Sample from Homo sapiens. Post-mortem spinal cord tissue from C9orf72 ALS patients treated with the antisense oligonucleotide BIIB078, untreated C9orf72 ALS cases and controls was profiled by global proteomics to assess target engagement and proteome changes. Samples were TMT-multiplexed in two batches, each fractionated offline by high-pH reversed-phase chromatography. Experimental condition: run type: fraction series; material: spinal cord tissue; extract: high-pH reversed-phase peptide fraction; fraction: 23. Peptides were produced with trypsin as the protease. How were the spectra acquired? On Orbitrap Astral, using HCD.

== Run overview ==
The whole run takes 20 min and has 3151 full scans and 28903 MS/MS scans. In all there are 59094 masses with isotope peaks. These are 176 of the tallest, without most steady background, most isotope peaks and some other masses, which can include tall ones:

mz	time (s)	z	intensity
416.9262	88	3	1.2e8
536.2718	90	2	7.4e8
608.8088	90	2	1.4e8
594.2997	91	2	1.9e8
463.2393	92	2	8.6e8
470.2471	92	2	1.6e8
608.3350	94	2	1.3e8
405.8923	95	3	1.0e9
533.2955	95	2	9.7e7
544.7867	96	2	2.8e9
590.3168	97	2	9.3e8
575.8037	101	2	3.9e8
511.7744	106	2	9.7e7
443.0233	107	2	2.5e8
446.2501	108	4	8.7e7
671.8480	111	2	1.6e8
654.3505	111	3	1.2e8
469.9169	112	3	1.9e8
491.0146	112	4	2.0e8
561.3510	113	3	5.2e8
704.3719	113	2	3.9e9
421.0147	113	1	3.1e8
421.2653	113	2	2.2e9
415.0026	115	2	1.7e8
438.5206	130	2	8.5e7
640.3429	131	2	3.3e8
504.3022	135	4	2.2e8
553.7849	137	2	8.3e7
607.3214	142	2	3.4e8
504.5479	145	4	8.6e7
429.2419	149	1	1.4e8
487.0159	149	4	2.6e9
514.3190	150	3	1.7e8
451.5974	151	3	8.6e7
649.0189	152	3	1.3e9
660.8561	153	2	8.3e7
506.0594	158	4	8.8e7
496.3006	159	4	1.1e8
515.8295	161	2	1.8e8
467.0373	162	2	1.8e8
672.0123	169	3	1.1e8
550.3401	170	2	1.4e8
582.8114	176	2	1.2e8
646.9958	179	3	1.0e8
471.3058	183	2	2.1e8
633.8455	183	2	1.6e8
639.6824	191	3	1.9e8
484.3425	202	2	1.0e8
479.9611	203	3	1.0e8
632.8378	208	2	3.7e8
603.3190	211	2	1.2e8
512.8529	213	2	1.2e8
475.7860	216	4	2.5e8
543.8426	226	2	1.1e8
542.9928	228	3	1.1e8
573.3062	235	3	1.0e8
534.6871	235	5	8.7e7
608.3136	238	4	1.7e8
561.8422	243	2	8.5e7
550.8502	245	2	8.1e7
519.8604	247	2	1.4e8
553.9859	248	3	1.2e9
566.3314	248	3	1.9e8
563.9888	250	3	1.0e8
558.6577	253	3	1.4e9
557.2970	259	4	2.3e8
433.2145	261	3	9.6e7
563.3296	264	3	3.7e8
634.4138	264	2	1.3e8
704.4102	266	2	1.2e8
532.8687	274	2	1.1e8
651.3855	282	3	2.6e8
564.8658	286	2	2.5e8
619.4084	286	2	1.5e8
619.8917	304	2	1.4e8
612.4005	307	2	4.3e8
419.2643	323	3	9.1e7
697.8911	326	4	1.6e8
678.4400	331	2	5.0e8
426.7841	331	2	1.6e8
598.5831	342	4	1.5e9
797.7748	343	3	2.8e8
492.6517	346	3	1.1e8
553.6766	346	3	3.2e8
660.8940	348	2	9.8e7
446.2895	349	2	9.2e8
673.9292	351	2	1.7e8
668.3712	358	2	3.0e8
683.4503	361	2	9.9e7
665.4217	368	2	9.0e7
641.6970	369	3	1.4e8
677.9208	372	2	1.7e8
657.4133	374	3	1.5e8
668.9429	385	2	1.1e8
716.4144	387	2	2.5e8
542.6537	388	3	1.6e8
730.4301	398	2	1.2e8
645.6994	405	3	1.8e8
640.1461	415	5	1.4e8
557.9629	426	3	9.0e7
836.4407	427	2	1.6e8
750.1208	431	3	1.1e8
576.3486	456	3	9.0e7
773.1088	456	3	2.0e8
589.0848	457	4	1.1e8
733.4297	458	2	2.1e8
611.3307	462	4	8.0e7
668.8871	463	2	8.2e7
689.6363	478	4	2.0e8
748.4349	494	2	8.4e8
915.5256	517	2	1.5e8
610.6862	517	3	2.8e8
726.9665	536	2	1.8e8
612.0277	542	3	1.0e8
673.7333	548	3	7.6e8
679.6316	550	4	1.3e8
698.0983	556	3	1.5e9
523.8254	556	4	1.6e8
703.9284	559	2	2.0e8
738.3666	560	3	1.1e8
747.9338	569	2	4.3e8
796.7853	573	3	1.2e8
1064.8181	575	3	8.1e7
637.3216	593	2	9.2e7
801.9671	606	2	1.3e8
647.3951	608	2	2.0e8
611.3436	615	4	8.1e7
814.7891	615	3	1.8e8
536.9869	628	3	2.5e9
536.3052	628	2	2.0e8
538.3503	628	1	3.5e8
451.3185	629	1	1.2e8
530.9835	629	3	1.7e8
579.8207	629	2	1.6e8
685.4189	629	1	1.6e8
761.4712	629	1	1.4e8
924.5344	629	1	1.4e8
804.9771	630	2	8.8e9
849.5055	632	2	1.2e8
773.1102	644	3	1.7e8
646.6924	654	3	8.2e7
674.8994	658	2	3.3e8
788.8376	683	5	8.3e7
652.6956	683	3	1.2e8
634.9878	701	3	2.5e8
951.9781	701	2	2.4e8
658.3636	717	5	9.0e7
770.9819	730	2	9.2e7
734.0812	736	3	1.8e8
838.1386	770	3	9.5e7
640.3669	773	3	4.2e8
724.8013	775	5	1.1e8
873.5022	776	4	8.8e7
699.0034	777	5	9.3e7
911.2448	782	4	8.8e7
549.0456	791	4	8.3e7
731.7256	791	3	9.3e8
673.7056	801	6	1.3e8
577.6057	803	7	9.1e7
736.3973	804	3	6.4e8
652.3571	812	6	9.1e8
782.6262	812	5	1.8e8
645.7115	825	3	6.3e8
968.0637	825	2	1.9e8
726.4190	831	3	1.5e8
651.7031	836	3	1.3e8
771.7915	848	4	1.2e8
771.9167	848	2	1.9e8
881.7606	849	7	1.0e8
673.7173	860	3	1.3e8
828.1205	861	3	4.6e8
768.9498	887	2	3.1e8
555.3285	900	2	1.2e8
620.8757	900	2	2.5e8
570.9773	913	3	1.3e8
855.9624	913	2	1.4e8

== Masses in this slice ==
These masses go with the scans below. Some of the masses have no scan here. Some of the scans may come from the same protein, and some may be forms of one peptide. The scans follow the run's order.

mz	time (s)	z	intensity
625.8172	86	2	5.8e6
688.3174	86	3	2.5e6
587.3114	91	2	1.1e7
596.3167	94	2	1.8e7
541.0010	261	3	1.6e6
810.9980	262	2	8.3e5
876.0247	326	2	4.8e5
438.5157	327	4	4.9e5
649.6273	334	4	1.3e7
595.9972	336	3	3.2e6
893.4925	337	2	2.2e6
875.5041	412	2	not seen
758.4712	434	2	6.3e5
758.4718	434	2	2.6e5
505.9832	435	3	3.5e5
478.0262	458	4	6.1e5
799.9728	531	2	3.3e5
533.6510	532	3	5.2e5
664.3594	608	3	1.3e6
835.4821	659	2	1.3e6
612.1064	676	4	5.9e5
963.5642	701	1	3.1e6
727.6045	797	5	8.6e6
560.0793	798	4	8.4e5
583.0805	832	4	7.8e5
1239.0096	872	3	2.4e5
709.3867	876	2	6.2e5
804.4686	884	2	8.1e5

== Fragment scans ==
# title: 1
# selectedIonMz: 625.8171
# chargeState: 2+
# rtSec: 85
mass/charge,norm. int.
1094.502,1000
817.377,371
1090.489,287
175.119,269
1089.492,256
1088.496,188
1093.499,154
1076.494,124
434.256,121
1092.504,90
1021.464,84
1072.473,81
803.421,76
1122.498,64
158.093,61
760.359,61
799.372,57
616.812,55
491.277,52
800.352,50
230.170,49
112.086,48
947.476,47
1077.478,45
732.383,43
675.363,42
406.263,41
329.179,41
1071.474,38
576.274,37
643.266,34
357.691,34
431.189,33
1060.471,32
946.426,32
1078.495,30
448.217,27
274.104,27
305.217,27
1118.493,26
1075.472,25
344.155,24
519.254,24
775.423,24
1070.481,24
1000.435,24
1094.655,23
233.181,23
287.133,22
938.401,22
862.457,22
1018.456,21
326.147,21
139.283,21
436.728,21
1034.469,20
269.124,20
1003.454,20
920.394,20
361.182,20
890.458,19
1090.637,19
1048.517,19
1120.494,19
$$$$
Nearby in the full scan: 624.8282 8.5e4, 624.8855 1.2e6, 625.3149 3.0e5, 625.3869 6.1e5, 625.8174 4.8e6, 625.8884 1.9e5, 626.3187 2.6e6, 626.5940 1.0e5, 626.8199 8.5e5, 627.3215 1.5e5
Ranked matches:
* (+304.21)-Q(+0.98)GPSGASGER [0.99]
Explained peaks:
175.119  y1 +R
361.182  y3 +GE
448.217  y4 +S
519.254  y5 +A
576.274  y6 +G
760.359  y8 +PS
817.377  y9 +G
434.256  b1 +(+304.21)-Q(+0.98)
491.277  b2 +G
675.363  b4 +PS
732.383  b5 +G
803.421  b6 +A
890.458  b7 +S
947.476  b8 +G
158.093  y1-NH3
287.133  y2-NH3
344.155  y3-NH3
431.189  y4-NH3
799.372  y9-H2O
800.352  y9-NH3
406.263  a1
775.423  a6
862.457  a7
616.812  precursor-H2O^2+
274.104  internal-SGE
112.086  imm. R-NH3

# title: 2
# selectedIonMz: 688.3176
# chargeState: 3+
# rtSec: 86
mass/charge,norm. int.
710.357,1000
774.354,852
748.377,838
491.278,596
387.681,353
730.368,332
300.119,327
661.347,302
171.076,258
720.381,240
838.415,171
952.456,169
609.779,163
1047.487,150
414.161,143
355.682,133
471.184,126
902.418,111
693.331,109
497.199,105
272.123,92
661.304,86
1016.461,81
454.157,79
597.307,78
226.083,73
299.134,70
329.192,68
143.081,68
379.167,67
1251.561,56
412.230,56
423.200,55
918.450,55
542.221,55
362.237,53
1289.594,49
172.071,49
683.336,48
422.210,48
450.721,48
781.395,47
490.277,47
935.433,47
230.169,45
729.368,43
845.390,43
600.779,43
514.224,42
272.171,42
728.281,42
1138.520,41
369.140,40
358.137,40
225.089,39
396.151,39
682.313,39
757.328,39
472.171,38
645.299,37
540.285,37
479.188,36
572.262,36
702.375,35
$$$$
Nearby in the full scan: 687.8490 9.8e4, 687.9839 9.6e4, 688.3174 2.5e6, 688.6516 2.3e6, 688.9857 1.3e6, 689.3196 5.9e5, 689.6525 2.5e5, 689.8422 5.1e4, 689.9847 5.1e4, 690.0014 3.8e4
Ranked matches:
* (+304.21)-GEP(+15.99)GSP(+15.99)GENGAP(+15.99)GQM(+15.99)GPR [0.75]
Explained peaks:
272.171  y2 +PR
329.192  y3 +G
661.304  y6 +GQM(+15.99)
774.354  y7 +P(+15.99)
387.681  y7^2+
845.390  y8 +A
423.200  y8^2+
902.418  y9 +G
1016.461  y10 +N
362.237  b1 +(+304.21)-G
491.278  b2 +E
661.347  b4 +P(+15.99)G
748.377  b5 +S
918.450  b7 +P(+15.99)G
1047.487  b8 +E
1289.594  b11 +NGA
412.230  y4-CH4SO
540.285  y5-CH4SO
597.307  y6-CH4SO
710.357  y7-CH4SO
757.328  y7-NH3
355.682  y7-CH4SO^2+
379.167  y7-NH3^2+
781.395  y8-CH4SO
838.415  y9-CH4SO
952.456  y10-CH4SO
1138.520  y12-CH4SO
1251.561  y13-CH4SO
730.368  b5-H2O
720.381  a5
682.313  precursor-H2O^3+
143.081  internal-P(+15.99)G-CO
171.076  internal-P(+15.99)G
172.071  internal-NG
299.134  internal-P(+15.99)GQ
300.119  internal-EP(+15.99)G
358.137  internal-GENG
414.161  internal-P(+15.99)GEN
471.184  internal-P(+15.99)GENG
542.221  internal-P(+15.99)GENGA

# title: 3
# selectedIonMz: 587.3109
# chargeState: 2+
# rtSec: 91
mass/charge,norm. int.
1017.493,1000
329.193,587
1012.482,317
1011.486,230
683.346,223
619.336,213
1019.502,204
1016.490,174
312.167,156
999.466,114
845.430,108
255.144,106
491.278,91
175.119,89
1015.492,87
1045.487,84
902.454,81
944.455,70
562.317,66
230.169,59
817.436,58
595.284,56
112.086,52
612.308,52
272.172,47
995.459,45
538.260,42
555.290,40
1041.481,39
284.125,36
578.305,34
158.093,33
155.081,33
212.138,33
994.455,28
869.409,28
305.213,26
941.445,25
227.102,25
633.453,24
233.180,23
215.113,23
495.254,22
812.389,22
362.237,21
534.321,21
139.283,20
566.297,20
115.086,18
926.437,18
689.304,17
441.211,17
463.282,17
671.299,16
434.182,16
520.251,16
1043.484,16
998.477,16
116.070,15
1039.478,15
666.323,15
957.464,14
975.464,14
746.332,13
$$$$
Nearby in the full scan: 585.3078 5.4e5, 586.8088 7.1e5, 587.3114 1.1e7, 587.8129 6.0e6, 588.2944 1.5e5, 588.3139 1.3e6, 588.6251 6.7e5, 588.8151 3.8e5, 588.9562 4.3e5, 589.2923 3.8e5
Ranked matches:
* (+304.21)-GEAGPQ(+0.98)GPR [0.99]
Explained peaks:
175.119  y1 +R
272.172  y2 +P
329.193  y3 +G
555.290  y5 +PQ(+0.98)
612.308  y6 +G
683.346  y7 +A
812.389  y8 +E
362.237  b1 +(+304.21)-G
491.278  b2 +E
562.317  b3 +A
619.336  b4 +G
845.430  b6 +PQ(+0.98)
902.454  b7 +G
158.093  y1-NH3
255.144  y2-NH3
312.167  y3-NH3
441.211  y4-NH3
538.260  y5-NH3
595.284  y6-NH3
666.323  y7-NH3
463.282  a2
534.321  a3
817.436  a6
578.305  precursor-H2O^2+
155.081  internal-GP
227.102  internal-PQ(+0.98)
284.125  internal-GPQ(+0.98)
112.086  imm. R-NH3
305.213  tag ion

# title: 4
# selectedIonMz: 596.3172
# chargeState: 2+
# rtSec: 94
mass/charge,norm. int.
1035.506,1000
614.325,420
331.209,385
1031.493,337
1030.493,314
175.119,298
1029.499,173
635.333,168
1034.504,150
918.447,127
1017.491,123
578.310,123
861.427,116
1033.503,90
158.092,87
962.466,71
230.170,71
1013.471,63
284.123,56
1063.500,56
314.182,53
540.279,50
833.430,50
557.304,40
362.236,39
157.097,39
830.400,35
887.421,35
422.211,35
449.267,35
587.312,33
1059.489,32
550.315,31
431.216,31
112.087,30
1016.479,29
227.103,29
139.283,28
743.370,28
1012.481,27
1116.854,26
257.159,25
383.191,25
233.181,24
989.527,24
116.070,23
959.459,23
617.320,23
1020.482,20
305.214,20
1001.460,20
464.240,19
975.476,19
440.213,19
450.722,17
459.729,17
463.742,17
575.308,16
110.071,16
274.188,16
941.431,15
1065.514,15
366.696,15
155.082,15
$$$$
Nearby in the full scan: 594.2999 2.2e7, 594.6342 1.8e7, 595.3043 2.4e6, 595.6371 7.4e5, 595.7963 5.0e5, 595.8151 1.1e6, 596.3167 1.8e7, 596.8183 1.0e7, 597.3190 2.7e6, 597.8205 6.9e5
Ranked matches:
* (+304.21)-GSEGPQ(+0.98)GVR [0.99]
Explained peaks:
175.119  y1 +R
274.188  y2 +V
331.209  y3 +G
557.304  y5 +PQ(+0.98)
614.325  y6 +G
743.370  y7 +E
830.400  y8 +S
362.236  b1 +(+304.21)-G
449.267  b2 +S
578.310  b3 +E
635.333  b4 +G
861.427  b6 +PQ(+0.98)
918.447  b7 +G
158.092  y1-NH3
257.159  y2-NH3
314.182  y3-NH3
540.279  y5-NH3
617.320  b4-H2O
550.315  a3
833.430  a6
587.312  precursor-H2O^2+
284.123  internal-EGP
383.191  internal-PQ(+0.98)GV
112.087  imm. R-NH3
305.214  tag ion

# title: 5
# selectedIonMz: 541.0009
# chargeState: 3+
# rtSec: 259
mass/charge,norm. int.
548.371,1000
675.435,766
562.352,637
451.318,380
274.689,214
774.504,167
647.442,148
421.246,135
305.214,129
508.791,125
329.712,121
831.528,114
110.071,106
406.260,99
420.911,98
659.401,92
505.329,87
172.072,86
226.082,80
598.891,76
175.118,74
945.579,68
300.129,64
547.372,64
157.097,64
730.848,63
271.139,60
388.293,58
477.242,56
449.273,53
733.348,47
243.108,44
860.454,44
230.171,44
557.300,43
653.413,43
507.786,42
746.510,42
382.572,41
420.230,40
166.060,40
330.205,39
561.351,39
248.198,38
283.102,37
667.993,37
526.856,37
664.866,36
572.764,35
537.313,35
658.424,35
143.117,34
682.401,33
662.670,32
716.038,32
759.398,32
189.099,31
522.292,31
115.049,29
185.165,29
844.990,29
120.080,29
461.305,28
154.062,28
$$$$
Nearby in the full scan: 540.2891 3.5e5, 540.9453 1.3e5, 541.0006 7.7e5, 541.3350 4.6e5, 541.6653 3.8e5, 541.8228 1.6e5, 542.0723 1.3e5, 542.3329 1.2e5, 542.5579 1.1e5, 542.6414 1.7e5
Ranked matches:
* (+304.21)-TVGIVGNQPK(+304.21) [0.99]
Explained peaks:
451.318  y1 +K(+304.21)
548.371  y2 +P
274.689  y2^2+
406.260  b1 +(+304.21)-T
505.329  b2 +V
562.352  b3 +G
675.435  b4 +I
774.504  b5 +V
831.528  b6 +G
945.579  b7 +N
658.424  y3-H2O
659.401  y3-NH3
330.205  y3-NH3^2+
647.442  a4
746.510  a5
157.097  internal-VG
172.072  internal-GN
243.108  internal-NQ
271.139  internal-VGN
300.129  internal-GNQ
305.214  tag ion

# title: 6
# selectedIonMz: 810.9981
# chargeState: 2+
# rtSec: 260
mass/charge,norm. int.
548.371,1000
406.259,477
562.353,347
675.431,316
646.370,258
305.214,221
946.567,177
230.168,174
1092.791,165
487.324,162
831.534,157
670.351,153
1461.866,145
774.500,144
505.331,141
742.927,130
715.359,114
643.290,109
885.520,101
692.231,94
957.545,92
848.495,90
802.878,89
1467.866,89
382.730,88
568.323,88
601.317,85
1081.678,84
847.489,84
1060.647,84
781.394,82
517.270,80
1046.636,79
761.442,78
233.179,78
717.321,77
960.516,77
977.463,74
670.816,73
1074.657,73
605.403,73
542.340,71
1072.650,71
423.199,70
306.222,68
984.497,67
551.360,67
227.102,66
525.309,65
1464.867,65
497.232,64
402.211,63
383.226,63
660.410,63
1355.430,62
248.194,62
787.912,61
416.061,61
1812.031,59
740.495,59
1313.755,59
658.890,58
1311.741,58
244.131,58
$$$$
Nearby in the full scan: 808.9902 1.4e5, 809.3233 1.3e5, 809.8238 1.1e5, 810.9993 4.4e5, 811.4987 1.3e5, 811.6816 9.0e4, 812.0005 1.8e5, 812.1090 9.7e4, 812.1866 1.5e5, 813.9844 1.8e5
The same neutral mass as scan 5, in a different charge state and at about the same time. Recurring here: that scan's b1, b2, b3, b4, b5, b6 and y2.
Ranked matches:
* (+304.21)-TVGIVGNQPK(+304.21) [0.99]
Explained peaks:
548.371  y2 +PK(+304.21)
847.489  y5 +GNQ
946.567  y6 +V
406.259  b1 +(+304.21)-T
505.331  b2 +V
562.353  b3 +G
675.431  b4 +I
774.500  b5 +V
831.534  b6 +G
487.324  b2-H2O
305.214  tag ion
848.495  y5 M+1

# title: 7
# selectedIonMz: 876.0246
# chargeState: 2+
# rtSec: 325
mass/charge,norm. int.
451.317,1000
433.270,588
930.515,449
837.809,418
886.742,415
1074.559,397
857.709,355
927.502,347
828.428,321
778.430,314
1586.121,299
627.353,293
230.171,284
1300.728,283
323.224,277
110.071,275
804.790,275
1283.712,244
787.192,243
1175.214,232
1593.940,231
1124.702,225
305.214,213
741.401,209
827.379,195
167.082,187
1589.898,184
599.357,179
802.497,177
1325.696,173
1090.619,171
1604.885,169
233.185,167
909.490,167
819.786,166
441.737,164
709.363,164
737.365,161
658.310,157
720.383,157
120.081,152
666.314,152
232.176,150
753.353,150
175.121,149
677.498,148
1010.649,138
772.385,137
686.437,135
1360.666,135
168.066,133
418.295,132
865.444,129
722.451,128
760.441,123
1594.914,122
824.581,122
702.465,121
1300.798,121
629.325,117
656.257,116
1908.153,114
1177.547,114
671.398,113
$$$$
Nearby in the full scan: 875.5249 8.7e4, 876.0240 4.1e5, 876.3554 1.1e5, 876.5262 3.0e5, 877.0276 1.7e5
Ranked matches:
* (+304.21)-QGHNSVFLIK(+304.21) [0.99]
Explained peaks:
451.317  y1 +K(+304.21)
677.498  y3 +LI
1010.649  y6 +SVF
1124.702  y7 +N
433.270  b1 +(+304.21)-Q
627.353  b3 +GH
741.401  b4 +N
828.428  b5 +S
927.502  b6 +V
1074.559  b7 +F
1300.728  b9 +LI
909.490  b6-H2O
1283.712  b9-NH3
599.357  a3
110.071  imm. H
120.081  imm. F
305.214  tag ion

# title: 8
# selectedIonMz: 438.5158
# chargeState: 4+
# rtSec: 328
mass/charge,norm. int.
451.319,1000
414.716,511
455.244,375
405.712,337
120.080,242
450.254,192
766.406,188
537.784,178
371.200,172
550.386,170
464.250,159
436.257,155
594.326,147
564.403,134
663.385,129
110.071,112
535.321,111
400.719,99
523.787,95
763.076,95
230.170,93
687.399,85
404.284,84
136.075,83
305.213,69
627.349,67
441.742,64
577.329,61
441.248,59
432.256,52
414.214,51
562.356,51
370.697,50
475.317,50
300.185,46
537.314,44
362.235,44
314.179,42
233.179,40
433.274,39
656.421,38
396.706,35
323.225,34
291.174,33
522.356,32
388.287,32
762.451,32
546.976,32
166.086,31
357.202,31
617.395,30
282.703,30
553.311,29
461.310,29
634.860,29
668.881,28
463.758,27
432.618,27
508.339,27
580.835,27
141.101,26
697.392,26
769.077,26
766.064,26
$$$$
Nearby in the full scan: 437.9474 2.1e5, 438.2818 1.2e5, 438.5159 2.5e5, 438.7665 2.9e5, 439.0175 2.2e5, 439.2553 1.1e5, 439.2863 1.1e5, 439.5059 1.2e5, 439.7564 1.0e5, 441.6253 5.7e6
The same neutral mass as scan 7, at another charge and at about the same time. The peaks in common include that scan's b1, b3 and y1.
Ranked matches:
* (+304.21)-QGHNSVFLIK(+304.21) [0.99]
Explained peaks:
451.319  y1 +K(+304.21)
564.403  y2 +I
282.703  y2^2+
433.274  b1 +(+304.21)-Q
627.349  b3 +GH
314.179  b3^2+
371.200  b4^2+ +N
414.716  b5^2+ +S
464.250  b6^2+ +V
537.784  b7^2+ +F
594.326  b8^2+ +L
405.712  b5-H2O^2+
455.244  b6-H2O^2+
110.071  imm. H
120.080  imm. F
305.213  tag ion

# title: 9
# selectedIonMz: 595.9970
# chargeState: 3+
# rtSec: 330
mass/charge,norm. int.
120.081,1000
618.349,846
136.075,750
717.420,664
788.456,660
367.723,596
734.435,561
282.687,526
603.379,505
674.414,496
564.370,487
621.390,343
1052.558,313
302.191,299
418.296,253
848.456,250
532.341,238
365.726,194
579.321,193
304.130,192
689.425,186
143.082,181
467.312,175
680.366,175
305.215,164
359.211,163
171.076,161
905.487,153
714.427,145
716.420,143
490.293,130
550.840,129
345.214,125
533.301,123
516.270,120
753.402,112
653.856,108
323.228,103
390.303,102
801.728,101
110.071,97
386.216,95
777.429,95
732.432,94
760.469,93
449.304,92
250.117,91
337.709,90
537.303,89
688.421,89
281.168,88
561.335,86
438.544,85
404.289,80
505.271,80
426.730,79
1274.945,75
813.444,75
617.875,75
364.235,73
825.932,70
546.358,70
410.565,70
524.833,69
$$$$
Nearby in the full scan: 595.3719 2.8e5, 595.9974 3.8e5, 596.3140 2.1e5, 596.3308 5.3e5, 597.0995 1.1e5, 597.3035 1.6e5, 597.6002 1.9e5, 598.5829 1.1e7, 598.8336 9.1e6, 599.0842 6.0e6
Ranked matches:
* (+304.21)-GQAGVMGFP(+15.99)GP(+15.99)K(+304.21) [0.90]
Explained peaks:
564.370  y2 +P(+15.99)K(+304.21)
282.687  y2^2+
621.390  y3 +G
734.435  y4 +P(+15.99)
367.723  y4^2+
490.293  b2 +(+304.21)-GQ
561.335  b3 +A
618.349  b4 +G
717.420  b5 +V
848.456  b6 +M
905.487  b7 +G
1052.558  b8 +F
546.358  y2-H2O
603.379  y3-H2O
359.211  y4-NH3^2+
689.425  a5
143.082  internal-P(+15.99)G-CO
171.076  internal-P(+15.99)G
120.081  imm. F
305.215  tag ion

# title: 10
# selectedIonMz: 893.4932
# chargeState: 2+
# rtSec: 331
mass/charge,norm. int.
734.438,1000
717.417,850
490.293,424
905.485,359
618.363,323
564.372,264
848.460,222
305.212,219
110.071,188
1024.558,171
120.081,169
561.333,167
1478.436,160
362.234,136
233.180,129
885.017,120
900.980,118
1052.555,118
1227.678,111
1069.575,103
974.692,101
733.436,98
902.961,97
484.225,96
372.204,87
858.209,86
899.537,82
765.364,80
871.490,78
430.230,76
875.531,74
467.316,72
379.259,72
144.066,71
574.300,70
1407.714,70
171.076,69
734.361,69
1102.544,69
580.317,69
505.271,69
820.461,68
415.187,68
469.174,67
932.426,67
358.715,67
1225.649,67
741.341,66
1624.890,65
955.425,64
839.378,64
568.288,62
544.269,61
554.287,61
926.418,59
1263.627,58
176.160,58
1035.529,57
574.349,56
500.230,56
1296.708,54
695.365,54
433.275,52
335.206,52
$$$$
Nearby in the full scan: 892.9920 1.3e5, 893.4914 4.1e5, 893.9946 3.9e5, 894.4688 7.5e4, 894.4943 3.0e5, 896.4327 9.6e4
Same neutral mass as scan 9, at another charge and at about the same time. Shared peaks include that scan's b3, b4, b5, b6, b7, b8, y2 and y4.
Ranked matches:
* (+304.21)-GQAGVMGFP(+15.99)GP(+15.99)K(+304.21) [0.75]
Explained peaks:
564.372  y2 +P(+15.99)K(+304.21)
734.438  y4 +P(+15.99)G
1069.575  y7 +MGF
1225.649  y9 +GV
1296.708  y10 +A
362.234  b1 +(+304.21)-G
490.293  b2 +Q
561.333  b3 +A
618.363  b4 +G
717.417  b5 +V
848.460  b6 +M
905.485  b7 +G
1052.555  b8 +F
1407.714  y11-NH3
1035.529  b8-NH3
1024.558  a8
171.076  internal-P(+15.99)G
120.081  imm. F
305.212  tag ion

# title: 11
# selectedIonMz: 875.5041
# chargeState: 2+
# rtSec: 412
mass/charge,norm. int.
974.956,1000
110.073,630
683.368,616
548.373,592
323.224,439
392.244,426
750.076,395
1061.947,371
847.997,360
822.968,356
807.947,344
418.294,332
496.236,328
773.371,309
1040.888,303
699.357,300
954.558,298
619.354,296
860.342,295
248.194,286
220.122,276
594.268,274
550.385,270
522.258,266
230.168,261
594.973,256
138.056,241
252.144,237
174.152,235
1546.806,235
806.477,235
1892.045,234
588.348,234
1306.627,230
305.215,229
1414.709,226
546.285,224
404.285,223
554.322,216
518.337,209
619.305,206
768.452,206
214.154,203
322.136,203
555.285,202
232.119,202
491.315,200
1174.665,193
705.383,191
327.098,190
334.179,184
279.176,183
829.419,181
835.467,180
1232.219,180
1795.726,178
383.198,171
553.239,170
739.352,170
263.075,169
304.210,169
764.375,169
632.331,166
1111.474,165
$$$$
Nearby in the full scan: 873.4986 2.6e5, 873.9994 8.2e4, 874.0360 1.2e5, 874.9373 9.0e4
Ranked matches:
* (+304.21)-GGYTLVSGYPK(+304.21) [0.90]
Explained peaks:
548.373  y2 +PK(+304.21)
768.452  y4 +GY
954.558  y6 +VS
683.368  b4
554.322  a3
305.215  tag ion

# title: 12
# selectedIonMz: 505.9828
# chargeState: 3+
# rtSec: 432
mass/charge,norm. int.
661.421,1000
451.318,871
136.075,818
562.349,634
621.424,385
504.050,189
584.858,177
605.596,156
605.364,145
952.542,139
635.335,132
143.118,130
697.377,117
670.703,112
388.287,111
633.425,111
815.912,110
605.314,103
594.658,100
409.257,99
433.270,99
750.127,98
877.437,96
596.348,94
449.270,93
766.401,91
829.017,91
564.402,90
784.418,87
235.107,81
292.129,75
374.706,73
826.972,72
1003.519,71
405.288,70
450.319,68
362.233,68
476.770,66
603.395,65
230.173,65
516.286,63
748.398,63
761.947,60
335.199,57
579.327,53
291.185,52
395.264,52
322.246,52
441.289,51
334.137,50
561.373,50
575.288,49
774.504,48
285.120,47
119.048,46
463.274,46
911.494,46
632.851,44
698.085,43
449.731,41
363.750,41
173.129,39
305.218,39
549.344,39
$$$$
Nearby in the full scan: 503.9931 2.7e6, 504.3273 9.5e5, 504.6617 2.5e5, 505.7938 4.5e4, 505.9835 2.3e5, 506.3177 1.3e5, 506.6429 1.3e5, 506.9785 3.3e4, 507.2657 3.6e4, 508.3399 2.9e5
Ranked matches:
* (+304.21)-GSLVYAGIK(+304.21) [0.99]
Explained peaks:
451.318  y1 +K(+304.21)
564.402  y2 +I
621.424  y3 +G
362.233  b1 +(+304.21)-G
449.270  b2 +S
562.349  b3 +L
661.421  b4 +V
952.542  b7 +YAG
633.425  a4
235.107  internal-YA
292.129  internal-YAG
136.075  imm. Y

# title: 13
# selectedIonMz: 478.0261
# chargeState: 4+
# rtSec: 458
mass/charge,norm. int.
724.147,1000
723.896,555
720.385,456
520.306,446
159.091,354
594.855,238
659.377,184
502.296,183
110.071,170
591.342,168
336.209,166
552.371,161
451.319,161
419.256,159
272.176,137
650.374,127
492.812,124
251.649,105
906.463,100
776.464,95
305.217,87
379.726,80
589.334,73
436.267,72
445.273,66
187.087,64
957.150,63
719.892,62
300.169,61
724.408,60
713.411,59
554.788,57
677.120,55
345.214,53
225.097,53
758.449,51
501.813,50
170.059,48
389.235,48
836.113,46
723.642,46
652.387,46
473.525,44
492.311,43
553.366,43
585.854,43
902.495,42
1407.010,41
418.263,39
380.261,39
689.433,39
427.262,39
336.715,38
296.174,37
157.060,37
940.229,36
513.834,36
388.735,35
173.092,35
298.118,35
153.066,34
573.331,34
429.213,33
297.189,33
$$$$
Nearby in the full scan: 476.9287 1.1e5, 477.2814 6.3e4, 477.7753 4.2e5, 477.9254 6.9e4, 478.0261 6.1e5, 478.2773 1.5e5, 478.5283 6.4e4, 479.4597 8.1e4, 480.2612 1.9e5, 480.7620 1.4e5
Ranked matches:
* (+304.21)-NTAEWLLSHTK(+304.21) with an M+1 precursor [0.99]
Explained peaks:
451.319  y1 +K(+304.21)
552.371  y2 +T
689.433  y3 +H
345.214  y3^2+
776.464  y4 +S
388.735  y4^2+
445.273  y5^2+ +L
297.189  y5^3+
501.813  y6^2+ +L
594.855  y7^2+ +W
659.377  y8^2+ +E
419.256  b1 +(+304.21)-N
520.306  b2 +T
591.342  b3 +A
720.385  b4 +E
906.463  b5 +W
336.209  y3-H2O^2+
758.449  y4-H2O
379.726  y4-H2O^2+
436.267  y5-H2O^2+
492.812  y6-H2O^2+
585.854  y7-H2O^2+
650.374  y8-H2O^2+
502.296  b2-H2O
573.331  b3-H2O
492.311  a2
473.525  precursor-NH3^4+
173.092  internal-TA
225.097  internal-SH
272.176  internal-WL-CO
300.169  internal-WL
429.213  internal-EWL
110.071  imm. H
159.091  imm. W
389.235  y4^2+ M+1

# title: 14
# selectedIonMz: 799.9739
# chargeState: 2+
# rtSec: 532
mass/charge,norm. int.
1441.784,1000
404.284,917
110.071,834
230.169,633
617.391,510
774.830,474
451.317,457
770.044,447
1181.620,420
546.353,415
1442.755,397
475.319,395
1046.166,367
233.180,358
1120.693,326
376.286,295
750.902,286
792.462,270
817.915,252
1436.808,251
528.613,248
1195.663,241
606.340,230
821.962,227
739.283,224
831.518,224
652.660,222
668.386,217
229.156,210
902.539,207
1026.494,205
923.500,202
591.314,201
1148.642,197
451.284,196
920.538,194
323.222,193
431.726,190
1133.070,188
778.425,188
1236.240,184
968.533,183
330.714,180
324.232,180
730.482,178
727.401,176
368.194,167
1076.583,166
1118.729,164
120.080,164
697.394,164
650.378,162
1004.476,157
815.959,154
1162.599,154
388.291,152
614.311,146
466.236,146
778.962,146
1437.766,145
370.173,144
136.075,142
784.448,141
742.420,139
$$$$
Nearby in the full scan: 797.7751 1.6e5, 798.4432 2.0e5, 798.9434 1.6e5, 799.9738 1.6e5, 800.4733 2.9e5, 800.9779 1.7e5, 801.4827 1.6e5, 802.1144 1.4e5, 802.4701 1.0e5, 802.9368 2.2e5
Ranked matches:
* (+304.21)-VAAALTAMDK(+304.21) [0.99]
Explained peaks:
451.317  y1 +K(+304.21)
697.394  y3 +MD
1195.663  y9
404.284  b1 +(+304.21)-V
475.319  b2 +A
546.353  b3 +A
617.391  b4 +A
730.482  b5 +L
831.518  b6 +T
1148.642  b9 +AMD
376.286  a1

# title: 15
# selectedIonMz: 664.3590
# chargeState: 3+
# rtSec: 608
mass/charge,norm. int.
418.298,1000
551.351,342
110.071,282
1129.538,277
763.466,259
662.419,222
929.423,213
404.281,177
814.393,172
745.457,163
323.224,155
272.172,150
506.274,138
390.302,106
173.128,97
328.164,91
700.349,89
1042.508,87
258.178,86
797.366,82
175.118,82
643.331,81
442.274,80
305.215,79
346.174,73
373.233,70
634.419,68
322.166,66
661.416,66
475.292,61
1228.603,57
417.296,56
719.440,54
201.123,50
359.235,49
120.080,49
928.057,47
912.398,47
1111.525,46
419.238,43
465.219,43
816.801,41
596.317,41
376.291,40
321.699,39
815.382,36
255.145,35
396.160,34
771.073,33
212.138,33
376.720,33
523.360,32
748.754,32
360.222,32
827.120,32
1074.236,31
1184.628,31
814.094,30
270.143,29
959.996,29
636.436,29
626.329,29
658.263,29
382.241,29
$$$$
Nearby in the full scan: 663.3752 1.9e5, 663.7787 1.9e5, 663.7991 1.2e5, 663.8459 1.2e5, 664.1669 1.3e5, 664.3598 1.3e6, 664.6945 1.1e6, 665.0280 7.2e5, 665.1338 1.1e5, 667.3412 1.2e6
Ranked matches:
* (+304.21)-IPFTVSLDNGHSFPR [0.99]
Explained peaks:
175.118  y1 +R
272.172  y2 +P
419.238  y3 +F
506.274  y4 +S
643.331  y5 +H
322.166  y5^2+
700.349  y6 +G
814.393  y7 +N
929.423  y8 +D
465.219  y8^2+
1042.508  y9 +L
1129.538  y10 +S
1228.603  y11 +V
418.298  b1 +(+304.21)-I
662.419  b3 +PF
763.466  b4 +T
255.145  y2-NH3
797.366  y7-NH3
912.398  y8-NH3
1111.525  y10-H2O
745.457  b4-H2O
390.302  a1
634.419  a3
173.128  internal-TV-CO
201.123  internal-TV
328.164  internal-PFT-H2O
346.174  internal-PFT
396.160  internal-NGHS
110.071  imm. H
120.080  imm. F
305.215  tag ion

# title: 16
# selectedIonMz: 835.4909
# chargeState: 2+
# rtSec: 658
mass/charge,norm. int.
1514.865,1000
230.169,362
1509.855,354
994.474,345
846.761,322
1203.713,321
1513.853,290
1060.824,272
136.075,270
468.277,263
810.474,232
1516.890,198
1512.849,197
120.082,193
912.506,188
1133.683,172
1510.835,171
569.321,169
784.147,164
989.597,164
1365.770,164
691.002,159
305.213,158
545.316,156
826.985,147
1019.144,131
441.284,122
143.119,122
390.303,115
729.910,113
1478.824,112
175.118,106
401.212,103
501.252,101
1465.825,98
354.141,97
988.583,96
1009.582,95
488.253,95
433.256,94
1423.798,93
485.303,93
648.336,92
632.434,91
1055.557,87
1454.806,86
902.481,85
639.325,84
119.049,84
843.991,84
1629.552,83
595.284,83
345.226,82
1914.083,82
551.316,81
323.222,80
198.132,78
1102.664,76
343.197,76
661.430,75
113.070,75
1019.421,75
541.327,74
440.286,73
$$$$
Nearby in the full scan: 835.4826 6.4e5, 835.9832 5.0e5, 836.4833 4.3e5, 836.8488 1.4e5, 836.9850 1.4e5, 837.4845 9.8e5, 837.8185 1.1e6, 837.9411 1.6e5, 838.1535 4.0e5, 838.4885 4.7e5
Ranked matches:
* (+304.21)-YTIQLTTLSGLR [0.99]
Explained peaks:
175.118  y1 +R
345.226  y3 +GL
988.583  y9
468.277  b1 +(+304.21)-Y
569.321  b2 +T
810.474  b4 +IQ
551.316  b2-H2O
1365.770  b10-NH3
1478.824  b11-NH3
440.286  a1
541.327  a2
826.985  precursor-NH3^2+
136.075  imm. Y
305.213  tag ion

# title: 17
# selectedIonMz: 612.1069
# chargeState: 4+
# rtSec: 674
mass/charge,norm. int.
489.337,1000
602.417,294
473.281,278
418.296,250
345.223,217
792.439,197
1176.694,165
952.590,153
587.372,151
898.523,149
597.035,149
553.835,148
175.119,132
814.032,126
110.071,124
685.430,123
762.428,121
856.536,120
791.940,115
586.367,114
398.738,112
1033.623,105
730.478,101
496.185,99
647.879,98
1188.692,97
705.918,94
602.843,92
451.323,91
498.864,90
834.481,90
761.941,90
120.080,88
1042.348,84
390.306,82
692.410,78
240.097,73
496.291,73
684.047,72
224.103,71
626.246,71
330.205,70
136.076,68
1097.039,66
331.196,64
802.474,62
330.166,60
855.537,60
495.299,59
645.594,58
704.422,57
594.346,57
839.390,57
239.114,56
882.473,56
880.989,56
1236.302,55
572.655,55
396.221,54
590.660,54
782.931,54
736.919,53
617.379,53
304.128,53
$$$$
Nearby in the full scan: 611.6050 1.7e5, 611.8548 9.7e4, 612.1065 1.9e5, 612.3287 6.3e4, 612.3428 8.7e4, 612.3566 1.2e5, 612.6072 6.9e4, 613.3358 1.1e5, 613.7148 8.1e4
Ranked matches:
* (+304.21)-LALQQDLTSM(+15.99)APGLVIQAVR with an M+1 precursor [0.85]
Explained peaks:
175.119  y1 +R
345.223  y3 +AV
473.281  y4 +Q
586.367  y5 +I
685.430  y6 +V
855.537  y8 +GL
952.590  y9 +P
418.296  b1 +(+304.21)-L
489.337  b2 +A
602.417  b3 +L
730.478  b4 +Q
390.306  a1
330.166  internal-DLT
587.372  y5 M+1
856.536  y8 M+1

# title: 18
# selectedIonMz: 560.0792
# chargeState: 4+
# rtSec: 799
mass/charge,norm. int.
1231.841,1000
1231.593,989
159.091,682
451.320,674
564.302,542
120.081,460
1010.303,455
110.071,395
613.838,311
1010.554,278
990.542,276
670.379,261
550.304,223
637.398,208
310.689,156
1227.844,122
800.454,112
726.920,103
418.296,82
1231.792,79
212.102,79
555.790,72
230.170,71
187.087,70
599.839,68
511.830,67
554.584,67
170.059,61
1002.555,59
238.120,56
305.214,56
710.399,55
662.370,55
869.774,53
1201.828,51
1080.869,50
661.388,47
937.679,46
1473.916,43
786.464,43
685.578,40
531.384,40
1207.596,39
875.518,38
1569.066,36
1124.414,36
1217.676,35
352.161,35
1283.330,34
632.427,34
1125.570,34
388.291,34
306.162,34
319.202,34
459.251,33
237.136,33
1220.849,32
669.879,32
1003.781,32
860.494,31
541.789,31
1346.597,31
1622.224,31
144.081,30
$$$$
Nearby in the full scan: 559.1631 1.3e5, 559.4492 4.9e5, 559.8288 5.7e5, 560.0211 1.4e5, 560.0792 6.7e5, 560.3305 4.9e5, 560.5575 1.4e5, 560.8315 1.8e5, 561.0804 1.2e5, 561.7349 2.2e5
Ranked matches:
* (+304.21)-IITENDHVLLFWK(+304.21) with an M+1 precursor [0.99]
Explained peaks:
451.320  y1 +K(+304.21)
637.398  y2 +W
319.202  y2^2+
418.296  b1 +(+304.21)-I
531.384  b2 +I
632.427  b3 +T
875.518  b5 +EN
990.542  b6 +D
564.302  b7^2+ +H
613.838  b8^2+ +V
670.379  b9^2+ +L
726.920  b10^2+ +L
800.454  b11^2+ +F
310.689  y2-NH3^2+
555.790  b7-NH3^2+
352.161  internal-DHV
110.071  imm. H
120.081  imm. F
159.091  imm. W
305.214  tag ion

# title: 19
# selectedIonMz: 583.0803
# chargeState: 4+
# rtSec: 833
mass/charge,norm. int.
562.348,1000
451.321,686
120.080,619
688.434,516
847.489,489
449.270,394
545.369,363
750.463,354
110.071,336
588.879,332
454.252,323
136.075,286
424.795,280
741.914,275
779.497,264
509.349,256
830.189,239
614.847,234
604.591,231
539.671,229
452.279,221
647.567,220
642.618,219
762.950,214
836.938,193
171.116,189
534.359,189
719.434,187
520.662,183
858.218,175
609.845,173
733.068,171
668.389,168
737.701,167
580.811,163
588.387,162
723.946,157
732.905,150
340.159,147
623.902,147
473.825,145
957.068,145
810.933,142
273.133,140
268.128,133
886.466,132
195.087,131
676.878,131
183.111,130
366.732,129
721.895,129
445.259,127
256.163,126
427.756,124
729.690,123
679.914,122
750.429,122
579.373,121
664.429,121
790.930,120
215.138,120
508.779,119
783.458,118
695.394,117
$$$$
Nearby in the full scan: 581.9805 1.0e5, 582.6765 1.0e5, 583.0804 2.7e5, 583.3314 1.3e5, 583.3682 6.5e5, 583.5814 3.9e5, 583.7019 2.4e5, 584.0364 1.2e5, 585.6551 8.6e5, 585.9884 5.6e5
Ranked matches:
* (+304.21)-GSLLGDFLTAYHGLEK(+304.21) [0.75]
Explained peaks:
451.321  y1 +K(+304.21)
750.463  y4 +GLE
668.389  y9^2+
741.914  y10^2+ +F
449.270  b2 +(+304.21)-GS
562.348  b3 +L
847.489  b6 +LGD
366.732  y4-H2O^2+
732.905  y10-H2O^2+
790.930  y11-NH3^2+
534.359  a3
110.071  imm. H
120.080  imm. F
136.075  imm. Y

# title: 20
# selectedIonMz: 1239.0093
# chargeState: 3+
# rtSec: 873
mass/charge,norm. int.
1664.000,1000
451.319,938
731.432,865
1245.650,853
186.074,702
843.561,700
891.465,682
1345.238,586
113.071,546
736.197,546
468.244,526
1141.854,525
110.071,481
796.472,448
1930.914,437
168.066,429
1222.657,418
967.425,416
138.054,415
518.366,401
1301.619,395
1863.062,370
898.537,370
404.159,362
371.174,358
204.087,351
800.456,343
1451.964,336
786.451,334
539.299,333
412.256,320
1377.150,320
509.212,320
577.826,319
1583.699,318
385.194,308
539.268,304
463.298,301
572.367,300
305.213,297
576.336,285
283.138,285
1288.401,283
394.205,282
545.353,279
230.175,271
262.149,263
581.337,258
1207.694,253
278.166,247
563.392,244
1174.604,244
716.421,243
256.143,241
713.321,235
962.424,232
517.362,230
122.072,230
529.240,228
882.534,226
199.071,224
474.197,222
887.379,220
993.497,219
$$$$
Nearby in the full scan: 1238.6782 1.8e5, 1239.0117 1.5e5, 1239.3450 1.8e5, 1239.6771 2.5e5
Ranked matches:
* (+304.21)-QLQGC(+57.02)PWAPGPAPC(+57.02)LLPQLELHPGLLDK(+304.21) with an M+1 precursor [0.55]
Explained peaks:
451.319  y1 +K(+304.21)
1664.000  y12
731.432  b4
891.465  b5 +C(+57.02)
1174.604  b7 +PW
1245.650  b8 +A
518.366  a2
371.174  internal-PC(+57.02)L
468.244  internal-PQLE
539.268  internal-PAPC(+57.02)L
110.071  imm. H
305.213  tag ion

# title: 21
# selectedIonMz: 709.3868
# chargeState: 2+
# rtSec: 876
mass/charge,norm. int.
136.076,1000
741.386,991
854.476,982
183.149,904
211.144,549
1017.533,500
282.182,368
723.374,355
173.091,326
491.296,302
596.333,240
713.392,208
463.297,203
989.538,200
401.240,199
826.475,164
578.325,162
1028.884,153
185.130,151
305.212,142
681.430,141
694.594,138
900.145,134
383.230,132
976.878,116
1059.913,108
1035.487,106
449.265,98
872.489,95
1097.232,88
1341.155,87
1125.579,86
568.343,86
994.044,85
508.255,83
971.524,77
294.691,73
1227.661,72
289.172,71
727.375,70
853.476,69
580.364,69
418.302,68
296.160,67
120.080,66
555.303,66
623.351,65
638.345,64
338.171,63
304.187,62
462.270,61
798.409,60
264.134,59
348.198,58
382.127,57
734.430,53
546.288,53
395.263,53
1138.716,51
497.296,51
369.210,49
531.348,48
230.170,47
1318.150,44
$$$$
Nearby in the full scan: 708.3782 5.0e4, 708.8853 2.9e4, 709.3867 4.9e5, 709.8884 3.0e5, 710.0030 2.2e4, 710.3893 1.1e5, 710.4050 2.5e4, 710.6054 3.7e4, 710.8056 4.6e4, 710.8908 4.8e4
Ranked matches:
* (+304.21)-WSYLYPLAT [0.99]
Explained peaks:
304.187  y3 +LAT
401.240  y4 +P
491.296  b1 +(+304.21)-W
578.325  b2 +S
741.386  b3 +Y
854.476  b4 +L
1017.533  b5 +Y
1227.661  b7 +PL
173.091  y2-H2O
383.230  y4-H2O
546.288  y5-H2O
723.374  b3-H2O
463.297  a1
713.392  a3
826.475  a4
989.538  a5
183.149  internal-PL-CO
185.130  internal-LA
211.144  internal-PL
282.182  internal-PLA
136.076  imm. Y
305.212  tag ion

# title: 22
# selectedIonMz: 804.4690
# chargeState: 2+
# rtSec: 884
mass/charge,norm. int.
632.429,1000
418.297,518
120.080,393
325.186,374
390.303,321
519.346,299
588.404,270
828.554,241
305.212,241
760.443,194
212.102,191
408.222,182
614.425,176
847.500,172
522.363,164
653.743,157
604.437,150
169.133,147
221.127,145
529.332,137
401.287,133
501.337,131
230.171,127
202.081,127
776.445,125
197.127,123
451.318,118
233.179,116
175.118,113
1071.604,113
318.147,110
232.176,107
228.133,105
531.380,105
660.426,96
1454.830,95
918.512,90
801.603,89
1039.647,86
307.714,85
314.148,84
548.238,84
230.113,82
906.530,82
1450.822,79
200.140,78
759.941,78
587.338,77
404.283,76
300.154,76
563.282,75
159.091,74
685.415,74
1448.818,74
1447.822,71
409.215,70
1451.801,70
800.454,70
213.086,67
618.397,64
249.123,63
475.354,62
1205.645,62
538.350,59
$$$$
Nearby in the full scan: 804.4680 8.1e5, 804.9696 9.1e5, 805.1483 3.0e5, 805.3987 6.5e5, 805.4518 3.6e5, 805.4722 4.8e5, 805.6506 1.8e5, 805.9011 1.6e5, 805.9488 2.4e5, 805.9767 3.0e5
Ranked matches: no peptide assigned

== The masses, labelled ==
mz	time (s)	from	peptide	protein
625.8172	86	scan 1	(+304.21)-Q(+0.98)GPSGASGER	COL1A1
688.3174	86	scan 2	(+304.21)-GEP(+15.99)GSP(+15.99)GENGAP(+15.99)GQM(+15.99)GPR (uncertain)	COL1A1, if the peptide is right
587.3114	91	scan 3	(+304.21)-GEAGPQ(+0.98)GPR	COL1A1
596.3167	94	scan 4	(+304.21)-GSEGPQ(+0.98)GVR	COL1A1
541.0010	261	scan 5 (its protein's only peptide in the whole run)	(+304.21)-TVGIVGNQPK(+304.21)	PCCB (rests on one peptide)
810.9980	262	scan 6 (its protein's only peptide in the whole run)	(+304.21)-TVGIVGNQPK(+304.21)	PCCB (rests on one peptide)
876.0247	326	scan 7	(+304.21)-QGHNSVFLIK(+304.21)	HPX
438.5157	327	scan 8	(+304.21)-QGHNSVFLIK(+304.21)	HPX
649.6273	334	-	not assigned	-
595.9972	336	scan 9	(+304.21)-GQAGVMGFP(+15.99)GP(+15.99)K(+304.21)	COL1A1
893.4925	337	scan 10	(+304.21)-GQAGVMGFP(+15.99)GP(+15.99)K(+304.21) (uncertain)	COL1A1, if the peptide is right
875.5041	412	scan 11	(+304.21)-GGYTLVSGYPK(+304.21)	HPX
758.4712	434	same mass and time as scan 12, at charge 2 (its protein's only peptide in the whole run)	(+304.21)-GSLVYAGIK(+304.21)	MIOS (rests on one peptide)
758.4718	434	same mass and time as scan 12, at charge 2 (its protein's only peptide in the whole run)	(+304.21)-GSLVYAGIK(+304.21)	MIOS (rests on one peptide)
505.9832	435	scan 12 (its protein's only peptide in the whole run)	(+304.21)-GSLVYAGIK(+304.21)	MIOS (rests on one peptide)
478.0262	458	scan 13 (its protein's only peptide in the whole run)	(+304.21)-NTAEWLLSHTK(+304.21) with an M+1 precursor	PNP (rests on one peptide)
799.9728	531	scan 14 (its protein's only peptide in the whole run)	(+304.21)-VAAALTAMDK(+304.21)	TYMP (rests on one peptide)
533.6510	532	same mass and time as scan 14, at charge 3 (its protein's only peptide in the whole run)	(+304.21)-VAAALTAMDK(+304.21)	TYMP (rests on one peptide)
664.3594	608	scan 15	(+304.21)-IPFTVSLDNGHSFPR	SUSD2
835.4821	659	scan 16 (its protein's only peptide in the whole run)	(+304.21)-YTIQLTTLSGLR	SNED1 (rests on one peptide)
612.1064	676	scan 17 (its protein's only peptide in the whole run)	(+304.21)-LALQQDLTSM(+15.99)APGLVIQAVR with an M+1 precursor	ERLIN2 (rests on one peptide)
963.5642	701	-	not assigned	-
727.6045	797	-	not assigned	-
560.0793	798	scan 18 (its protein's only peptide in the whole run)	(+304.21)-IITENDHVLLFWK(+304.21) with an M+1 precursor	SORL1 (rests on one peptide)
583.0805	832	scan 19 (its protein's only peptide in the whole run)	(+304.21)-GSLLGDFLTAYHGLEK(+304.21) (uncertain)	TRIM56, if the peptide is right (rests on one peptide)
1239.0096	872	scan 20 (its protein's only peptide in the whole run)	(+304.21)-QLQGC(+57.02)PWAPGPAPC(+57.02)LLPQLELHPGLLDK(+304.21) with an M+1 precursor (uncertain)	TRIM56, if the peptide is right (rests on one peptide)
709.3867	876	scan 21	(+304.21)-WSYLYPLAT	SUSD2
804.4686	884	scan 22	not assigned	-

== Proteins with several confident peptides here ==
- Scans 1, 3, 4 and 9: 4 peptides of Collagen alpha-1(I) chain (COL1A1, P02452). These scans cover residues 353-370, 575-586 and 985-994 of its 1464 residues. Scans 2 and 10 may belong here too.
- Scans 7, 8 and 11: 2 peptides of Hemopexin (HPX, P02790). These scans cover residues 103-112 and 333-343 of its 462 residues.
- Scans 15 and 21: 2 peptides of Sushi domain-containing protein 2 (SUSD2, Q9UGT4). These scans cover residues 126-140 and 214-222 of its 822 residues.